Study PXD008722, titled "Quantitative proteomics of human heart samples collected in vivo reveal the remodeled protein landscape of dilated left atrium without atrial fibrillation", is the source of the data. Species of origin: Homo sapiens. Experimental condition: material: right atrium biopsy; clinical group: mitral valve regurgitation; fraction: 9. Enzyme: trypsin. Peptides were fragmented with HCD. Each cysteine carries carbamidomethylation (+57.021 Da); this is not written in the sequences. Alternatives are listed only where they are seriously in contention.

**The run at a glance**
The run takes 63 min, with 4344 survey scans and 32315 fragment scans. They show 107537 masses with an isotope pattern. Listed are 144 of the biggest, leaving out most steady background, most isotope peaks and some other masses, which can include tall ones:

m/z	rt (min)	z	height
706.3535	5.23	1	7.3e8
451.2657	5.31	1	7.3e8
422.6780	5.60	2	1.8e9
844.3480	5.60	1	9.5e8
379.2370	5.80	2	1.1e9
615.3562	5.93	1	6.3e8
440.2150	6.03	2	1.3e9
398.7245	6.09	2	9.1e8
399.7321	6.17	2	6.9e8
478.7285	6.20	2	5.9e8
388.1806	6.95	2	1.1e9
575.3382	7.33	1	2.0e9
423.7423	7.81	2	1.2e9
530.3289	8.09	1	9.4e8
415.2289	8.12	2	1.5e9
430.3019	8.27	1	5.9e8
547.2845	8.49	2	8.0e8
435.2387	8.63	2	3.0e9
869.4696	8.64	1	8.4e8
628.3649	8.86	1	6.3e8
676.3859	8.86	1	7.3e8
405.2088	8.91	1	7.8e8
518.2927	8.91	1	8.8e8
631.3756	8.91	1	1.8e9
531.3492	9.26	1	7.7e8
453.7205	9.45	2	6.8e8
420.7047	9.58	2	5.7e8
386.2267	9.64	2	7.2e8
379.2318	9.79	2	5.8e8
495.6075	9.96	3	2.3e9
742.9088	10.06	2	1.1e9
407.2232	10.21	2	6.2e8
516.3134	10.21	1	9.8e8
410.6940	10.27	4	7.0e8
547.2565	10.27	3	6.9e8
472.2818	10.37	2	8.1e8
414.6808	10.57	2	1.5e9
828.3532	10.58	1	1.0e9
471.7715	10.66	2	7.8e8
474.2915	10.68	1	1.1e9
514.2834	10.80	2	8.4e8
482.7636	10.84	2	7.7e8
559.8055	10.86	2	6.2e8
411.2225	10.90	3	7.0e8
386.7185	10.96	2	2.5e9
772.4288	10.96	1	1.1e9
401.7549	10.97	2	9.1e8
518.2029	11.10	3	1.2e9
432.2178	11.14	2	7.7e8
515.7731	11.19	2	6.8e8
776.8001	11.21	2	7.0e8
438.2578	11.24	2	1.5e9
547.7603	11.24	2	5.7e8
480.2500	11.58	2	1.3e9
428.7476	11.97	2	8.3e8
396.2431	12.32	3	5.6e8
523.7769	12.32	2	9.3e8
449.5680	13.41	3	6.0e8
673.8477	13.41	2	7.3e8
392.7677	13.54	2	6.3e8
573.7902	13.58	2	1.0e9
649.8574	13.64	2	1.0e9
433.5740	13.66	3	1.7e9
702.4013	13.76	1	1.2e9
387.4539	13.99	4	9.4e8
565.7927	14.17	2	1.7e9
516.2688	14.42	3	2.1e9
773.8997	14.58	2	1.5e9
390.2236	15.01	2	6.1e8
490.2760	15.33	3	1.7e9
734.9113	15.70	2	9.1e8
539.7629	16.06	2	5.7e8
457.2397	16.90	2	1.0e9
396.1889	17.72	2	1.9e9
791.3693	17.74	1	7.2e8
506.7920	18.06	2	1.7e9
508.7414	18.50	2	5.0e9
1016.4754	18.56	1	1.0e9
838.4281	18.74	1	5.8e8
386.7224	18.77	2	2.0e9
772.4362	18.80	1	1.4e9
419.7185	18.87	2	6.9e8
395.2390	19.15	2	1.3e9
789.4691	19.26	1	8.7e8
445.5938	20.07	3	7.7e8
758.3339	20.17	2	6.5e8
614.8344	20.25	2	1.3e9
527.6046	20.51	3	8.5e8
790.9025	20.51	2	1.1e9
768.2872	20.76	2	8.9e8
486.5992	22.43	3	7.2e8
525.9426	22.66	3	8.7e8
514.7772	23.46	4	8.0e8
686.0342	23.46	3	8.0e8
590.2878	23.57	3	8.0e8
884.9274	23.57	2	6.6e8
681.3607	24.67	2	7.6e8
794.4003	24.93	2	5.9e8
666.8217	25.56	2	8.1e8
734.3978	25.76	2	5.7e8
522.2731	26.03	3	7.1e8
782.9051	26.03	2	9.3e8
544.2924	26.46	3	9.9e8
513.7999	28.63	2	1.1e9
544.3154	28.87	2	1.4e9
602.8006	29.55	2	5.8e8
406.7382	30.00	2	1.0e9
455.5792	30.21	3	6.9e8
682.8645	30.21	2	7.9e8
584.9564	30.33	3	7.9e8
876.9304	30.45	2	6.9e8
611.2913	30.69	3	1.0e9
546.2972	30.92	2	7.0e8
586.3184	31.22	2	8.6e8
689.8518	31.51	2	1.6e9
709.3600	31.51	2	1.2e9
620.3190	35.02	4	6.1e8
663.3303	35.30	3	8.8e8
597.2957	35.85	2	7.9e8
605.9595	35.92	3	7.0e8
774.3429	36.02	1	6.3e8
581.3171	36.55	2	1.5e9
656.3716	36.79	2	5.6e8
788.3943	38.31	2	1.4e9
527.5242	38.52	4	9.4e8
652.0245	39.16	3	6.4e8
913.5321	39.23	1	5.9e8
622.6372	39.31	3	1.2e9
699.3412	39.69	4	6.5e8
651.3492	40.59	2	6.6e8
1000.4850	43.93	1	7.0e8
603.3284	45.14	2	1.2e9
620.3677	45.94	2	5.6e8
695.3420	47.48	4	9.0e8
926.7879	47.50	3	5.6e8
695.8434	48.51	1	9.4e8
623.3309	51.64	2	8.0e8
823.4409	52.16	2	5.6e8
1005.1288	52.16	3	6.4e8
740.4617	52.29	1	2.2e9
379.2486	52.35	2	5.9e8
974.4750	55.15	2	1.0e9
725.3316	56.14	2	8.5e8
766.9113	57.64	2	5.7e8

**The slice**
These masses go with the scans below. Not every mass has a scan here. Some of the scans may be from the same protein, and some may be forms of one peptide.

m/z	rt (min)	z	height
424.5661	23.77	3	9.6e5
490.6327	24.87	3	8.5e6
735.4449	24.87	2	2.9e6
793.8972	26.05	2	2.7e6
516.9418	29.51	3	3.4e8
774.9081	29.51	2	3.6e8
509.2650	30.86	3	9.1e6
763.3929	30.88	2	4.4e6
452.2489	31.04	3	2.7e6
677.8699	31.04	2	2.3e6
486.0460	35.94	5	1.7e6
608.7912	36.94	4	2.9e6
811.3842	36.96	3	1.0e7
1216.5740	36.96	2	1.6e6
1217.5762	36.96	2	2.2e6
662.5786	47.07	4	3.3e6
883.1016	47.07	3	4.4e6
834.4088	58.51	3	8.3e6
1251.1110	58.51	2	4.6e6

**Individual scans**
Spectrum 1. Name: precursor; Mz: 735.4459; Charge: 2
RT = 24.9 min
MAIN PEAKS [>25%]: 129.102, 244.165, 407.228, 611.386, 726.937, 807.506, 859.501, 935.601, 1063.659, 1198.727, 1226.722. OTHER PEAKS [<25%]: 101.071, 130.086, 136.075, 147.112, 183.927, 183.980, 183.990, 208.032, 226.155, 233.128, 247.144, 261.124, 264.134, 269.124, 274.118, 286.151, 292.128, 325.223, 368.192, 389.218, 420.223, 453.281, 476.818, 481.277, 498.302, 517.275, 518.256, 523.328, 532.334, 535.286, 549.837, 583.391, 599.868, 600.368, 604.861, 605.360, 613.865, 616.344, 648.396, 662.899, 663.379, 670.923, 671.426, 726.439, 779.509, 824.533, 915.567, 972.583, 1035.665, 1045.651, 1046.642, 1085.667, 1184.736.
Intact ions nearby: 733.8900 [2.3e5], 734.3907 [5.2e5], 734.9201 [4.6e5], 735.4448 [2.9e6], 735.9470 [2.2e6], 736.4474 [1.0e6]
Rank 1: ERVLIPVKQYPK
Assignment confidence: very high, 99%
From: KH domain-containing, RNA-binding, signal transduction-associated protein 1 (KHDRBS1, Q07666) (or a close relative)
Peak labels:
147.11 → y1
244.17 → y2
407.23 → y3
535.29 → y4
663.38 → y5
859.50 → y7
972.58 → y8
1085.67 → y9
1184.74 → y10
670.92 → y11²⁺
286.15 → b2
498.30 → b4
611.39 → b5
807.51 → b7
935.60 → b8
1063.66 → b9
532.33 → b9²⁺
1226.72 → b10
613.87 → b10²⁺
129.10 → y1-H2O
130.09 → y1-NH3
226.16 → y2-H2O
389.22 → y3-H2O
517.28 → y4-H2O
518.26 → y4-NH3
269.12 → b2-NH3
368.19 → b3-NH3
481.28 → b4-NH3
1045.65 → b9-H2O
1046.64 → b9-NH3
523.33 → b9-H2O²⁺
604.86 → b10-H2O²⁺
583.39 → a5
779.51 → a7
1035.67 → a9
1198.73 → a10
726.44 → precursor-H2O²⁺
726.94 → precursor-NH3²⁺
233.13 → int YP-CO
261.12 → int YP
264.13 → int QY-CO
292.13 → int QY
325.22 → int PVK
420.22 → int KQY
453.28 → int PVKQ
616.34 → int PVKQY
101.07 → imm. Q
136.08 → imm. Y
605.36 → b10-H2O²⁺+i
671.43 → y11²⁺+i

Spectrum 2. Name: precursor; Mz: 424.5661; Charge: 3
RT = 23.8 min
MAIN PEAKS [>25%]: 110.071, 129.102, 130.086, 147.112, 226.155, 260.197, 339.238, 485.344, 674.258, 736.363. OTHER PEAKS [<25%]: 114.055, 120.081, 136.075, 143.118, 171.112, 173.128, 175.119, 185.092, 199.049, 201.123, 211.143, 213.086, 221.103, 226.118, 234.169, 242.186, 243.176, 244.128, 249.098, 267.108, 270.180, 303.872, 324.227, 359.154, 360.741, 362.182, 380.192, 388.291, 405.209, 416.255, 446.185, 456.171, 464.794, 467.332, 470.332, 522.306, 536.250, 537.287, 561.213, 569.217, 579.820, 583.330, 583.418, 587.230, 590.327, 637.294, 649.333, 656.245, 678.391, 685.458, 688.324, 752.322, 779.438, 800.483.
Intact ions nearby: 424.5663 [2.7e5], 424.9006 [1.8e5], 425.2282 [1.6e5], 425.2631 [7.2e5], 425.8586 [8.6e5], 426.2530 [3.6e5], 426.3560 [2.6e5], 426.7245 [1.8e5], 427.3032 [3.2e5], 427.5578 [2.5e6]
Rank 1: (ac)-ADDKDSLPKLK
Assignment confidence: very high, 99%
From: SLC35A4 upstream open reading frame protein (SLC35A4, L0R6Q1)
Peak labels:
147.11 → y1
260.20 → y2
388.29 → y3
485.34 → y4
243.18 → y4²⁺
685.46 → y6
800.48 → y7
464.79 → y8²⁺
522.31 → y9²⁺
579.82 → y10²⁺
114.06 → b1
587.23 → b5
674.26 → b6
129.10 → y1-H2O
130.09 → y1-NH3
242.19 → y2-H2O
467.33 → y4-H2O
569.22 → b5-H2O
656.25 → b6-H2O
339.24 → int LPK
359.15 → int DDK
446.19 → int DKDS

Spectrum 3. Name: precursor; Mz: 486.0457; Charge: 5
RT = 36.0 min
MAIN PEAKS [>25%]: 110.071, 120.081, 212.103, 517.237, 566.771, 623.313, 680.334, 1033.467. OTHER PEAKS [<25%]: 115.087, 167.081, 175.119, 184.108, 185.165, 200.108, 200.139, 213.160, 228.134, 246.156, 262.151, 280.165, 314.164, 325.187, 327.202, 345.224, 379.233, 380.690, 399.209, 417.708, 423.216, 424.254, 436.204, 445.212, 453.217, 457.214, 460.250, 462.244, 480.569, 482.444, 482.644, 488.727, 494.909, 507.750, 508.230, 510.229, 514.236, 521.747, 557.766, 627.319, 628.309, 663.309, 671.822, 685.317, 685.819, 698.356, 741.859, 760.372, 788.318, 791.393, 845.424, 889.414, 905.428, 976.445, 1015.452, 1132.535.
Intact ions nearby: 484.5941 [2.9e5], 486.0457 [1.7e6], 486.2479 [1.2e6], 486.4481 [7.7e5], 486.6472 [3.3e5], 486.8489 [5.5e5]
Rank 1: HGKPECPVHPTELVFALDHSR
Assignment confidence: very high, 99%
From: Collagen alpha-6(VI) chain (COL6A6, A6NMZ7)
Peak labels:
175.12 → y1
262.15 → y2
399.21 → y3
200.11 → y3²⁺
514.24 → y4
627.32 → y5
314.16 → y5²⁺
698.36 → y6
845.42 → y7
423.22 → y7²⁺
462.24 → y12³⁺
905.43 → b8
453.22 → b8²⁺
521.75 → b9²⁺
685.32 → b12²⁺
457.21 → b12³⁺
741.86 → b13²⁺
494.91 → b13³⁺
791.39 → b14²⁺
482.44 → precursor-H2O⁵⁺
482.64 → precursor-NH3⁵⁺
110.07 → imm. H
120.08 → imm. F
685.82 → b12²⁺+i

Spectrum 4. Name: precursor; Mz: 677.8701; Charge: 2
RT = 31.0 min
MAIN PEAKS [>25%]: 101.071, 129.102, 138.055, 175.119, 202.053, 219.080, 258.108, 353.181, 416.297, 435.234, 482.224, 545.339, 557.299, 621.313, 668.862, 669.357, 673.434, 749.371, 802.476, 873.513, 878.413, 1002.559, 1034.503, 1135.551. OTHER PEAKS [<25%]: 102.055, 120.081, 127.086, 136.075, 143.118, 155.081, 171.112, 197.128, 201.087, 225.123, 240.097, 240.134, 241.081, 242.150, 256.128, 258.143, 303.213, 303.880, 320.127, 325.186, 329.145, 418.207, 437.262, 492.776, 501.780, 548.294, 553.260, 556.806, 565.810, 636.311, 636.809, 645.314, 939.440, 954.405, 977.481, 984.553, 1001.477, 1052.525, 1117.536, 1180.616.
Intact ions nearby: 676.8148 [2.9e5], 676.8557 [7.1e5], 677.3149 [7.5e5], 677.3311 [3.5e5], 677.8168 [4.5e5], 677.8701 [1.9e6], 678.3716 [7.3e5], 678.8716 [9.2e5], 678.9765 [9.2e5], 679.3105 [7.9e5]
Rank 1: (pyro)-QLQEAEKELKR
Assignment confidence: very high, 99%
From: Laminin subunit gamma-1 (LAMC1, P11047)
Peak labels:
175.12 → y1
303.21 → y2
416.30 → y3
545.34 → y4
673.43 → y5
802.48 → y6
873.51 → y7
437.26 → y7²⁺
1002.56 → y8
501.78 → y8²⁺
565.81 → y9²⁺
225.12 → b2
353.18 → b3
482.22 → b4
553.26 → b5
939.44 → b8
1052.53 → b9
1180.62 → b10
984.55 → y8-H2O
492.78 → y8-H2O²⁺
556.81 → y9-H2O²⁺
557.30 → y9-NH3²⁺
1034.50 → b9-H2O
197.13 → a2
325.19 → a3
668.86 → precursor-H2O²⁺
669.36 → precursor-NH3²⁺
201.09 → int EA
240.10 → int QE-H2O
240.13 → int EK-H2O
242.15 → int LQ
258.11 → int QE
258.14 → int EK
329.15 → int QEA
101.07 → imm. Q
102.06 → imm. E
Apparently also in the isolation window: AM(ox)TGVEQWPYR, charge 2, m/z 677.32; its peaks: b2 219.08, b3 320.13, y3 435.23, y4 621.31, y5 749.37, y6 878.41, y7 977.48, y9 1135.55

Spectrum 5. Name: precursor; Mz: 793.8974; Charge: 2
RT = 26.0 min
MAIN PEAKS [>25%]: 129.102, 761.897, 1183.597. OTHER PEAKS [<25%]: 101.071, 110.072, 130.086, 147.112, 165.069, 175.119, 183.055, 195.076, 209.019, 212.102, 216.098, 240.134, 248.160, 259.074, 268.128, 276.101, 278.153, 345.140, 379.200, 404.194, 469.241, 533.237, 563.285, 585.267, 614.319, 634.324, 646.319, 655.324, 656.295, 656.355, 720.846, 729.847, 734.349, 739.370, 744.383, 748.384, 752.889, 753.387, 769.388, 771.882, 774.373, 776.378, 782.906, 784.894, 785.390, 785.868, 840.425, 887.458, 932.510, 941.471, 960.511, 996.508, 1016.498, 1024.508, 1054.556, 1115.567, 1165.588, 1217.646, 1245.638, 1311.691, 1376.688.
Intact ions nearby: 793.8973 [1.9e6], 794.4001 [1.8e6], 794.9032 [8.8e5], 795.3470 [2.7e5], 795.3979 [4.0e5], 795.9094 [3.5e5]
Rank 1: not identified

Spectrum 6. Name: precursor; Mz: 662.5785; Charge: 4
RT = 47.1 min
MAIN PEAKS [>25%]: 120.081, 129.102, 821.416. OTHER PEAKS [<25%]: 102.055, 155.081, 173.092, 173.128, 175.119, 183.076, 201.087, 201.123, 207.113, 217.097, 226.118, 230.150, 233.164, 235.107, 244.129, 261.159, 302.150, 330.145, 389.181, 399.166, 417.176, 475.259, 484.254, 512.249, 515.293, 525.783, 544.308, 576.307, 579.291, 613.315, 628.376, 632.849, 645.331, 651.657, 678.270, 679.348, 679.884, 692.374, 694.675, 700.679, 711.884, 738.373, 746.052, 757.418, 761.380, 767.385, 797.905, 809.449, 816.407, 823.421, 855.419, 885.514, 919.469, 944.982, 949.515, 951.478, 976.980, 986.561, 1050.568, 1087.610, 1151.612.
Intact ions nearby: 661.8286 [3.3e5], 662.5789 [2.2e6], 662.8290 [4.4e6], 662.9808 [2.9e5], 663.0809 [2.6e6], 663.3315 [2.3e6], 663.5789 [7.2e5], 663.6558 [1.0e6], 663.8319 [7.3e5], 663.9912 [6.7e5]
Rank 1: EAFSLFDKDGDGTITTKELGTVM(ox)R
Assignment confidence: very high, 99%
From: Calmodulin-1 (CALM1, P0DP23)
Peak labels:
175.12 → y1
579.29 → y5
692.37 → y6
821.42 → y7
949.52 → y8
475.26 → y8²⁺
1050.57 → y9
525.78 → y9²⁺
1151.61 → y10
576.31 → y10²⁺
632.85 → y11²⁺
711.88 → y13²⁺
797.91 → y15²⁺
855.42 → y16²⁺
919.47 → y17²⁺
613.32 → y17³⁺
976.98 → y18²⁺
651.66 → y18³⁺
700.68 → y19³⁺
738.37 → y20³⁺
767.39 → y21³⁺
816.41 → y22³⁺
201.09 → b2
515.29 → y5-CH4SO
628.38 → y6-CH4SO
757.42 → y7-CH4SO
885.51 → y8-CH4SO
986.56 → y9-CH4SO
1087.61 → y10-CH4SO
544.31 → y10-CH4SO²⁺
679.88 → y13-CH4SO²⁺
823.42 → y16-CH4SO²⁺
944.98 → y18-CH4SO²⁺
183.08 → b2-H2O
330.15 → b3-H2O
417.18 → b4-H2O
102.06 → a1
173.09 → a2
173.13 → int SL-CO
201.12 → int SL
207.11 → int FS-CO
217.10 → int FS-H2O
230.15 → int TK
233.16 → int LF-CO
235.11 → int FS
244.13 → int DK
261.16 → int LF
120.08 → imm. F

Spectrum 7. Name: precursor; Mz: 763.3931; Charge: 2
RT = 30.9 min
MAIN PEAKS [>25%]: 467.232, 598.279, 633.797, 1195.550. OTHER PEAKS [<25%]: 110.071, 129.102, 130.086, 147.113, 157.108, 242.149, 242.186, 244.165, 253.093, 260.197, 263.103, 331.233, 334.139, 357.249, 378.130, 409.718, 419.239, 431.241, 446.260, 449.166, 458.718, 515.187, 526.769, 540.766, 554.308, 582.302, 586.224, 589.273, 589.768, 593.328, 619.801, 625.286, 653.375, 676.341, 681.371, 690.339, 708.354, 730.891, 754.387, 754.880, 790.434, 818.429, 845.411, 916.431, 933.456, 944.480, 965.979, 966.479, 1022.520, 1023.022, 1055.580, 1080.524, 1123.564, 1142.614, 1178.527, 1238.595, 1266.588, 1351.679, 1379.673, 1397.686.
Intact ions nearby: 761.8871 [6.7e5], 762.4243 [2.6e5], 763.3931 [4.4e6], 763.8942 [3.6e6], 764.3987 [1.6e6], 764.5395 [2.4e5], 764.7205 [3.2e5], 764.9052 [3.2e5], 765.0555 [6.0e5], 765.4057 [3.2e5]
Rank 1: RVYYVHDFDALK
Assignment confidence: very high, 99%
From: Collagen alpha-6(VI) chain (COL6A6, A6NMZ7)
Peak labels:
147.11 → y1
260.20 → y2
331.23 → y3
446.26 → y4
593.33 → y5
708.35 → y6
845.41 → y7
944.48 → y8
419.24 → b3
582.30 → b4
681.37 → b5
818.43 → b6
409.72 → b6²⁺
933.46 → b7
467.23 → b7²⁺
1080.52 → b8
540.77 → b8²⁺
1195.55 → b9
598.28 → b9²⁺
1266.59 → b10
633.80 → b10²⁺
1379.67 → b11
690.34 → b11²⁺
129.10 → y1-H2O
130.09 → y1-NH3
242.19 → y2-H2O
676.34 → y11-H2O²⁺
916.43 → b7-NH3
458.72 → b7-NH3²⁺
1178.53 → b9-NH3
589.27 → b9-H2O²⁺
589.77 → b9-NH3²⁺
625.29 → b10-NH3²⁺
554.31 → a4
653.38 → a5
790.43 → a6
1238.60 → a10
1351.68 → a11
754.39 → precursor-H2O²⁺
754.88 → precursor-NH3²⁺
253.09 → int HD
263.10 → int DF
334.14 → int FDA
378.13 → int DFD
449.17 → int DFDA
515.19 → int HDFD
110.07 → imm. H

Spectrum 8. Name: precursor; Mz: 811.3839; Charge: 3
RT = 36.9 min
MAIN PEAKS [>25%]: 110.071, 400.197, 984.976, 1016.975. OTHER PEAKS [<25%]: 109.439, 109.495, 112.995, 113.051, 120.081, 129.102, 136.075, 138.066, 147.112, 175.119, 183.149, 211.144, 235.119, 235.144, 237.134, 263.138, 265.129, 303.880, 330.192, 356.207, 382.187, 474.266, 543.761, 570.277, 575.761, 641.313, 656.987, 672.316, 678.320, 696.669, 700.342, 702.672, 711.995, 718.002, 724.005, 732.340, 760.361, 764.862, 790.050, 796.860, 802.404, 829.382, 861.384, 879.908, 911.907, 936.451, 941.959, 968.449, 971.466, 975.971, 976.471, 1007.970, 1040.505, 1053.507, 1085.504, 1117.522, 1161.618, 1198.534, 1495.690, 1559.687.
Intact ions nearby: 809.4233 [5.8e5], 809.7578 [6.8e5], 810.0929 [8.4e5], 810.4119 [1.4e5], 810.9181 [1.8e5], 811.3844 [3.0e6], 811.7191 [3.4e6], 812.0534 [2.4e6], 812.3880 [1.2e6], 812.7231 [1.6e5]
Rank 1: YVHPLTEEAIEEM(ox)ERDGLER
Assignment confidence: very high, 99%
From: Ferrochelatase, mitochondrial (FECH, P22830)
Peak labels:
175.12 → y1
474.27 → y4
575.76 → y9²⁺
732.34 → y12²⁺
796.86 → y13²⁺
861.38 → y14²⁺
911.91 → y15²⁺
968.45 → y16²⁺
1016.98 → y17²⁺
678.32 → y17³⁺
1085.50 → y18²⁺
724.01 → y18³⁺
263.14 → b2
400.20 → b3
1040.51 → b9
543.76 → y9-CH4SO²⁺
700.34 → y12-CH4SO²⁺
764.86 → y13-CH4SO²⁺
829.38 → y14-CH4SO²⁺
879.91 → y15-CH4SO²⁺
936.45 → y16-CH4SO²⁺
984.98 → y17-CH4SO²⁺
1007.97 → y17-H2O²⁺
1053.51 → y18-CH4SO²⁺
382.19 → b3-H2O
235.14 → a2
790.05 → precursor-CH4SO³⁺
183.15 → int PL-CO
211.14 → int PL
235.12 → int HP
237.13 → int VH
570.28 → int PLTEE
641.31 → int PLTEEA
110.07 → imm. H
136.08 → imm. Y

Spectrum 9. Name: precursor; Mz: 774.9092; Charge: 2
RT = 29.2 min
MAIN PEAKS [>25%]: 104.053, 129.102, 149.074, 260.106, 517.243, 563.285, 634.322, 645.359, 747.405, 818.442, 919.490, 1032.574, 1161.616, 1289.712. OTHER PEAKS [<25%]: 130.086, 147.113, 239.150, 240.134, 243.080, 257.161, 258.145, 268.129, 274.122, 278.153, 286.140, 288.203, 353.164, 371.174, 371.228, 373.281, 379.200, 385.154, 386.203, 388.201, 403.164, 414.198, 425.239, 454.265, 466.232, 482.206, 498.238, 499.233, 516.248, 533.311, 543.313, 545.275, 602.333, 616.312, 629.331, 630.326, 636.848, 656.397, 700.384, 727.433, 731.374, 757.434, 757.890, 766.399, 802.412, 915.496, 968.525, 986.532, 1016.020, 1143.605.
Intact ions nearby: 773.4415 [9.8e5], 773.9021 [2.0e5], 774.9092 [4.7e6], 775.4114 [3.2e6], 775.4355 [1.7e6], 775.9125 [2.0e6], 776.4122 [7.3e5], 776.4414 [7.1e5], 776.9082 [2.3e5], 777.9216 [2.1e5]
Rank 1: MQKEITALAPSTMK
Assignment confidence: very high, 99%
From: Actin, aortic smooth muscle (ACTA2, P62736) (or a close relative)
Peak labels:
147.11 → y1
278.15 → y2
379.20 → y3
466.23 → y4
563.29 → y5
634.32 → y6
747.41 → y7
818.44 → y8
919.49 → y9
1032.57 → y10
1161.62 → y11
1289.71 → y12
645.36 → y12²⁺
260.11 → b2
388.20 → b3
517.24 → b4
630.33 → b5
731.37 → b6
802.41 → b7
915.50 → b8
986.53 → b9
129.10 → y1-H2O
130.09 → y1-NH3
545.28 → y5-H2O
616.31 → y6-H2O
1143.61 → y11-H2O
636.85 → y12-NH3²⁺
700.38 → y13-H2O²⁺
243.08 → b2-NH3
371.17 → b3-NH3
499.23 → b4-H2O
968.53 → b9-H2O
602.33 → a5
766.40 → precursor-NH3²⁺
240.13 → int KE-H2O
257.16 → int QK
258.15 → int KE
268.13 → int PST-H2O
286.14 → int PST
371.23 → int KEI
386.20 → int QKE
104.05 → imm. M

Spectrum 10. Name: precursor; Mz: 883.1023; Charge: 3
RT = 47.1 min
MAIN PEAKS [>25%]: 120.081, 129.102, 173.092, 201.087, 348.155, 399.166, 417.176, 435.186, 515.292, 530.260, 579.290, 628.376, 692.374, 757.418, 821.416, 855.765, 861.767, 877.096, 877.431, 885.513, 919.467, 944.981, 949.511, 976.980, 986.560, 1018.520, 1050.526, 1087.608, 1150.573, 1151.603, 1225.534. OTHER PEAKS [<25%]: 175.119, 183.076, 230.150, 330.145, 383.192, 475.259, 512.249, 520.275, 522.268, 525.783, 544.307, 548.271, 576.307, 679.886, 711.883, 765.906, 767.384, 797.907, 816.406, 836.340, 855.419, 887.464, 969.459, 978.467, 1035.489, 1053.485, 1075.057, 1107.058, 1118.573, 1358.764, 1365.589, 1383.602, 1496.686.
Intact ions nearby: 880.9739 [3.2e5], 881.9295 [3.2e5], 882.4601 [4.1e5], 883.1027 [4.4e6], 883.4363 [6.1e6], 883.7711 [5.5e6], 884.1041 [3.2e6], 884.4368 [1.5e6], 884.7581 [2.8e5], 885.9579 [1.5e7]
The same neutral mass as scan 6, at another charge and at about the same time. Shared peaks include scan 6's y10²⁺, y13²⁺, y15²⁺, y16²⁺, y17²⁺, y18²⁺, y21³⁺ and y22³⁺.
Rank 1: EAFSLFDKDGDGTITTKELGTVM(ox)R
Assignment confidence: very high, 99%
From: Calmodulin-1 (CALM1, P0DP23)
Peak labels:
175.12 → y1
522.27 → y4
579.29 → y5
692.37 → y6
821.42 → y7
949.51 → y8
475.26 → y8²⁺
525.78 → y9²⁺
1151.60 → y10
576.31 → y10²⁺
711.88 → y13²⁺
797.91 → y15²⁺
855.42 → y16²⁺
919.47 → y17²⁺
976.98 → y18²⁺
1107.06 → y20²⁺
1150.57 → y21²⁺
767.38 → y21³⁺
816.41 → y22³⁺
201.09 → b2
348.16 → b3
435.19 → b4
548.27 → b5
1053.49 → b9
1225.53 → b11
1383.60 → b13
1496.69 → b14
978.47 → b18²⁺
515.29 → y5-CH4SO
628.38 → y6-CH4SO
757.42 → y7-CH4SO
885.51 → y8-CH4SO
986.56 → y9-CH4SO
1087.61 → y10-CH4SO
544.31 → y10-CH4SO²⁺
1358.76 → y13-CH4SO
679.89 → y13-CH4SO²⁺
765.91 → y15-CH4SO²⁺
887.46 → y17-CH4SO²⁺
944.98 → y18-CH4SO²⁺
1075.06 → y20-CH4SO²⁺
1118.57 → y21-CH4SO²⁺
183.08 → b2-H2O
330.15 → b3-H2O
417.18 → b4-H2O
530.26 → b5-H2O
1365.59 → b13-H2O
969.46 → b18-H2O²⁺
173.09 → a2
520.28 → a5
861.77 → precursor-CH4SO³⁺
877.10 → precursor-H2O³⁺
877.43 → precursor-NH3³⁺
230.15 → int TK
120.08 → imm. F

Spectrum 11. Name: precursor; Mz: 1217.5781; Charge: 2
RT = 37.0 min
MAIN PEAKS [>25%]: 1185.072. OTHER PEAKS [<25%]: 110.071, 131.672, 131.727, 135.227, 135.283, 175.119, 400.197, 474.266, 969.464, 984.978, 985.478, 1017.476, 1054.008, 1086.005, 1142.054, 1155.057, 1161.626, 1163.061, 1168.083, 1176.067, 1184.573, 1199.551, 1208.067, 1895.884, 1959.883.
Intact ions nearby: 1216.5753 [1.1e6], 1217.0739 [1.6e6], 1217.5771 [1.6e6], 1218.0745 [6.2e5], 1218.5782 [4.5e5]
Rank 1: YVHPLTEEAIEEM(ox)ERDGLER with an M+2 precursor
Assignment confidence: low, 60%
From: Ferrochelatase, mitochondrial (FECH, P22830), if the peptide is right
Peak labels:
175.12 → y1
474.27 → y4
400.20 → b3
969.46 → b8
1184.57 → precursor-CH4SO²⁺
1208.07 → precursor-NH3²⁺
110.07 → imm. H
1185.07 → precursor-CH4SO²⁺+i

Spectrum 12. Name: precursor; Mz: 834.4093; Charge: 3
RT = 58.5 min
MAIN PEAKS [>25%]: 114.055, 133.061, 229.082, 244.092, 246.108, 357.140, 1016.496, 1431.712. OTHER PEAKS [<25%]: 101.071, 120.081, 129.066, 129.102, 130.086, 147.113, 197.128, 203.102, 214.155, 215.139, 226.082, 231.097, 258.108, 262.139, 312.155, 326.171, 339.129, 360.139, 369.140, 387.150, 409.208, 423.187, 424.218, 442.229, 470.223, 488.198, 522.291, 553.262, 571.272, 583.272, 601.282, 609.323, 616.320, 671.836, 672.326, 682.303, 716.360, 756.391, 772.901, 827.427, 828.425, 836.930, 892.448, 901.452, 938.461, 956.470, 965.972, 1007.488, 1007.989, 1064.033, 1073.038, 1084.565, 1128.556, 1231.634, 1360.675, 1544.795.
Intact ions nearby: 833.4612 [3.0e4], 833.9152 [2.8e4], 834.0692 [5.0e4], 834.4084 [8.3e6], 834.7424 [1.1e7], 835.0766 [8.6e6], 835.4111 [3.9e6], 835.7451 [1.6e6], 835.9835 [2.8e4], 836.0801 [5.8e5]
Rank 1: (ac)-ADQLTEEQIAEFKEAFSLFDK
Assignment confidence: very high, 99%
From: Calmodulin-1 (CALM1, P0DP23)
Peak labels:
147.11 → y1
262.14 → y2
409.21 → y3
522.29 → y4
609.32 → y5
756.39 → y6
827.43 → y7
956.47 → y8
1084.57 → y9
1231.63 → y10
616.32 → y10²⁺
1360.68 → y11
1431.71 → y12
716.36 → y12²⁺
1544.80 → y13
772.90 → y13²⁺
836.93 → y14²⁺
901.45 → y15²⁺
965.97 → y16²⁺
1016.50 → y17²⁺
1073.04 → y18²⁺
114.06 → b1
229.08 → b2
357.14 → b3
470.22 → b4
571.27 → b5
129.10 → y1-H2O
130.09 → y1-NH3
938.46 → y8-H2O
671.84 → y11-H2O²⁺
672.33 → y11-NH3²⁺
828.43 → y14-NH3²⁺
892.45 → y15-H2O²⁺
1007.49 → y17-H2O²⁺
1007.99 → y17-NH3²⁺
1064.03 → y18-H2O²⁺
1128.56 → y19-NH3²⁺
339.13 → b3-H2O
553.26 → b5-H2O
682.30 → b6-H2O
442.23 → a4
197.13 → int LT-H2O
203.10 → int TE-CO
215.14 → int LT
231.10 → int TE
244.09 → int DQ
258.11 → int EQ
360.14 → int TEE
369.14 → int EEQ-H2O
387.15 → int EEQ
488.20 → int TEEQ
101.07 → imm. Q
120.08 → imm. F

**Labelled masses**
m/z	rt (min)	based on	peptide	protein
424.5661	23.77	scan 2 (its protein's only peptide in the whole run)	(ac)-ADDKDSLPKLK	SLC35A4 (rests on one peptide)
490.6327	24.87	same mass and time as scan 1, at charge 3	ERVLIPVKQYPK	KHDRBS1 (or a close relative)
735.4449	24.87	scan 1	ERVLIPVKQYPK	KHDRBS1 (or a close relative)
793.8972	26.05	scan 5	unknown	-
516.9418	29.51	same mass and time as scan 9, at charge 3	MQKEITALAPSTMK	ACTA2 (or a close relative)
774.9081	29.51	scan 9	MQKEITALAPSTMK	ACTA2 (or a close relative)
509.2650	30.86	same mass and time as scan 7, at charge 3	RVYYVHDFDALK	COL6A6
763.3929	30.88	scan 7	RVYYVHDFDALK	COL6A6
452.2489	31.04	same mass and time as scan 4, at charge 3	(pyro)-QLQEAEKELKR	LAMC1
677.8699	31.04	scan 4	(pyro)-QLQEAEKELKR	LAMC1
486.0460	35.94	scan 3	HGKPECPVHPTELVFALDHSR	COL6A6
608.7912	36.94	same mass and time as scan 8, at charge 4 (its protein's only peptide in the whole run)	YVHPLTEEAIEEM(ox)ERDGLER	FECH (rests on one peptide)
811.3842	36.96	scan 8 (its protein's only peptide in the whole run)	YVHPLTEEAIEEM(ox)ERDGLER	FECH (rests on one peptide)
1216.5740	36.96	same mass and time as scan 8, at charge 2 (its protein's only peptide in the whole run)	YVHPLTEEAIEEM(ox)ERDGLER	FECH (rests on one peptide)
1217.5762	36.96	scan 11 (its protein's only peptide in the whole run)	YVHPLTEEAIEEM(ox)ERDGLER with an M+2 precursor (uncertain)	FECH, if the peptide is right (rests on one peptide)
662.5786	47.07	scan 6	EAFSLFDKDGDGTITTKELGTVM(ox)R	CALM1
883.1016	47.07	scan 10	EAFSLFDKDGDGTITTKELGTVM(ox)R	CALM1
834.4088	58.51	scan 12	(ac)-ADQLTEEQIAEFKEAFSLFDK	CALM1
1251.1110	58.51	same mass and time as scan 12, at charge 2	(ac)-ADQLTEEQIAEFKEAFSLFDK	CALM1

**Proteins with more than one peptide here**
- Scans 3 and 7: 2 peptides of Collagen alpha-6(VI) chain (COL6A6, A6NMZ7). These scans cover residues 589-600 and 1746-1766 of its 2263 residues.
- Scans 6, 10 and 12: 2 peptides of Calmodulin-1 (CALM1, P0DP23). These scans cover residues 2-38 of its 149 residues.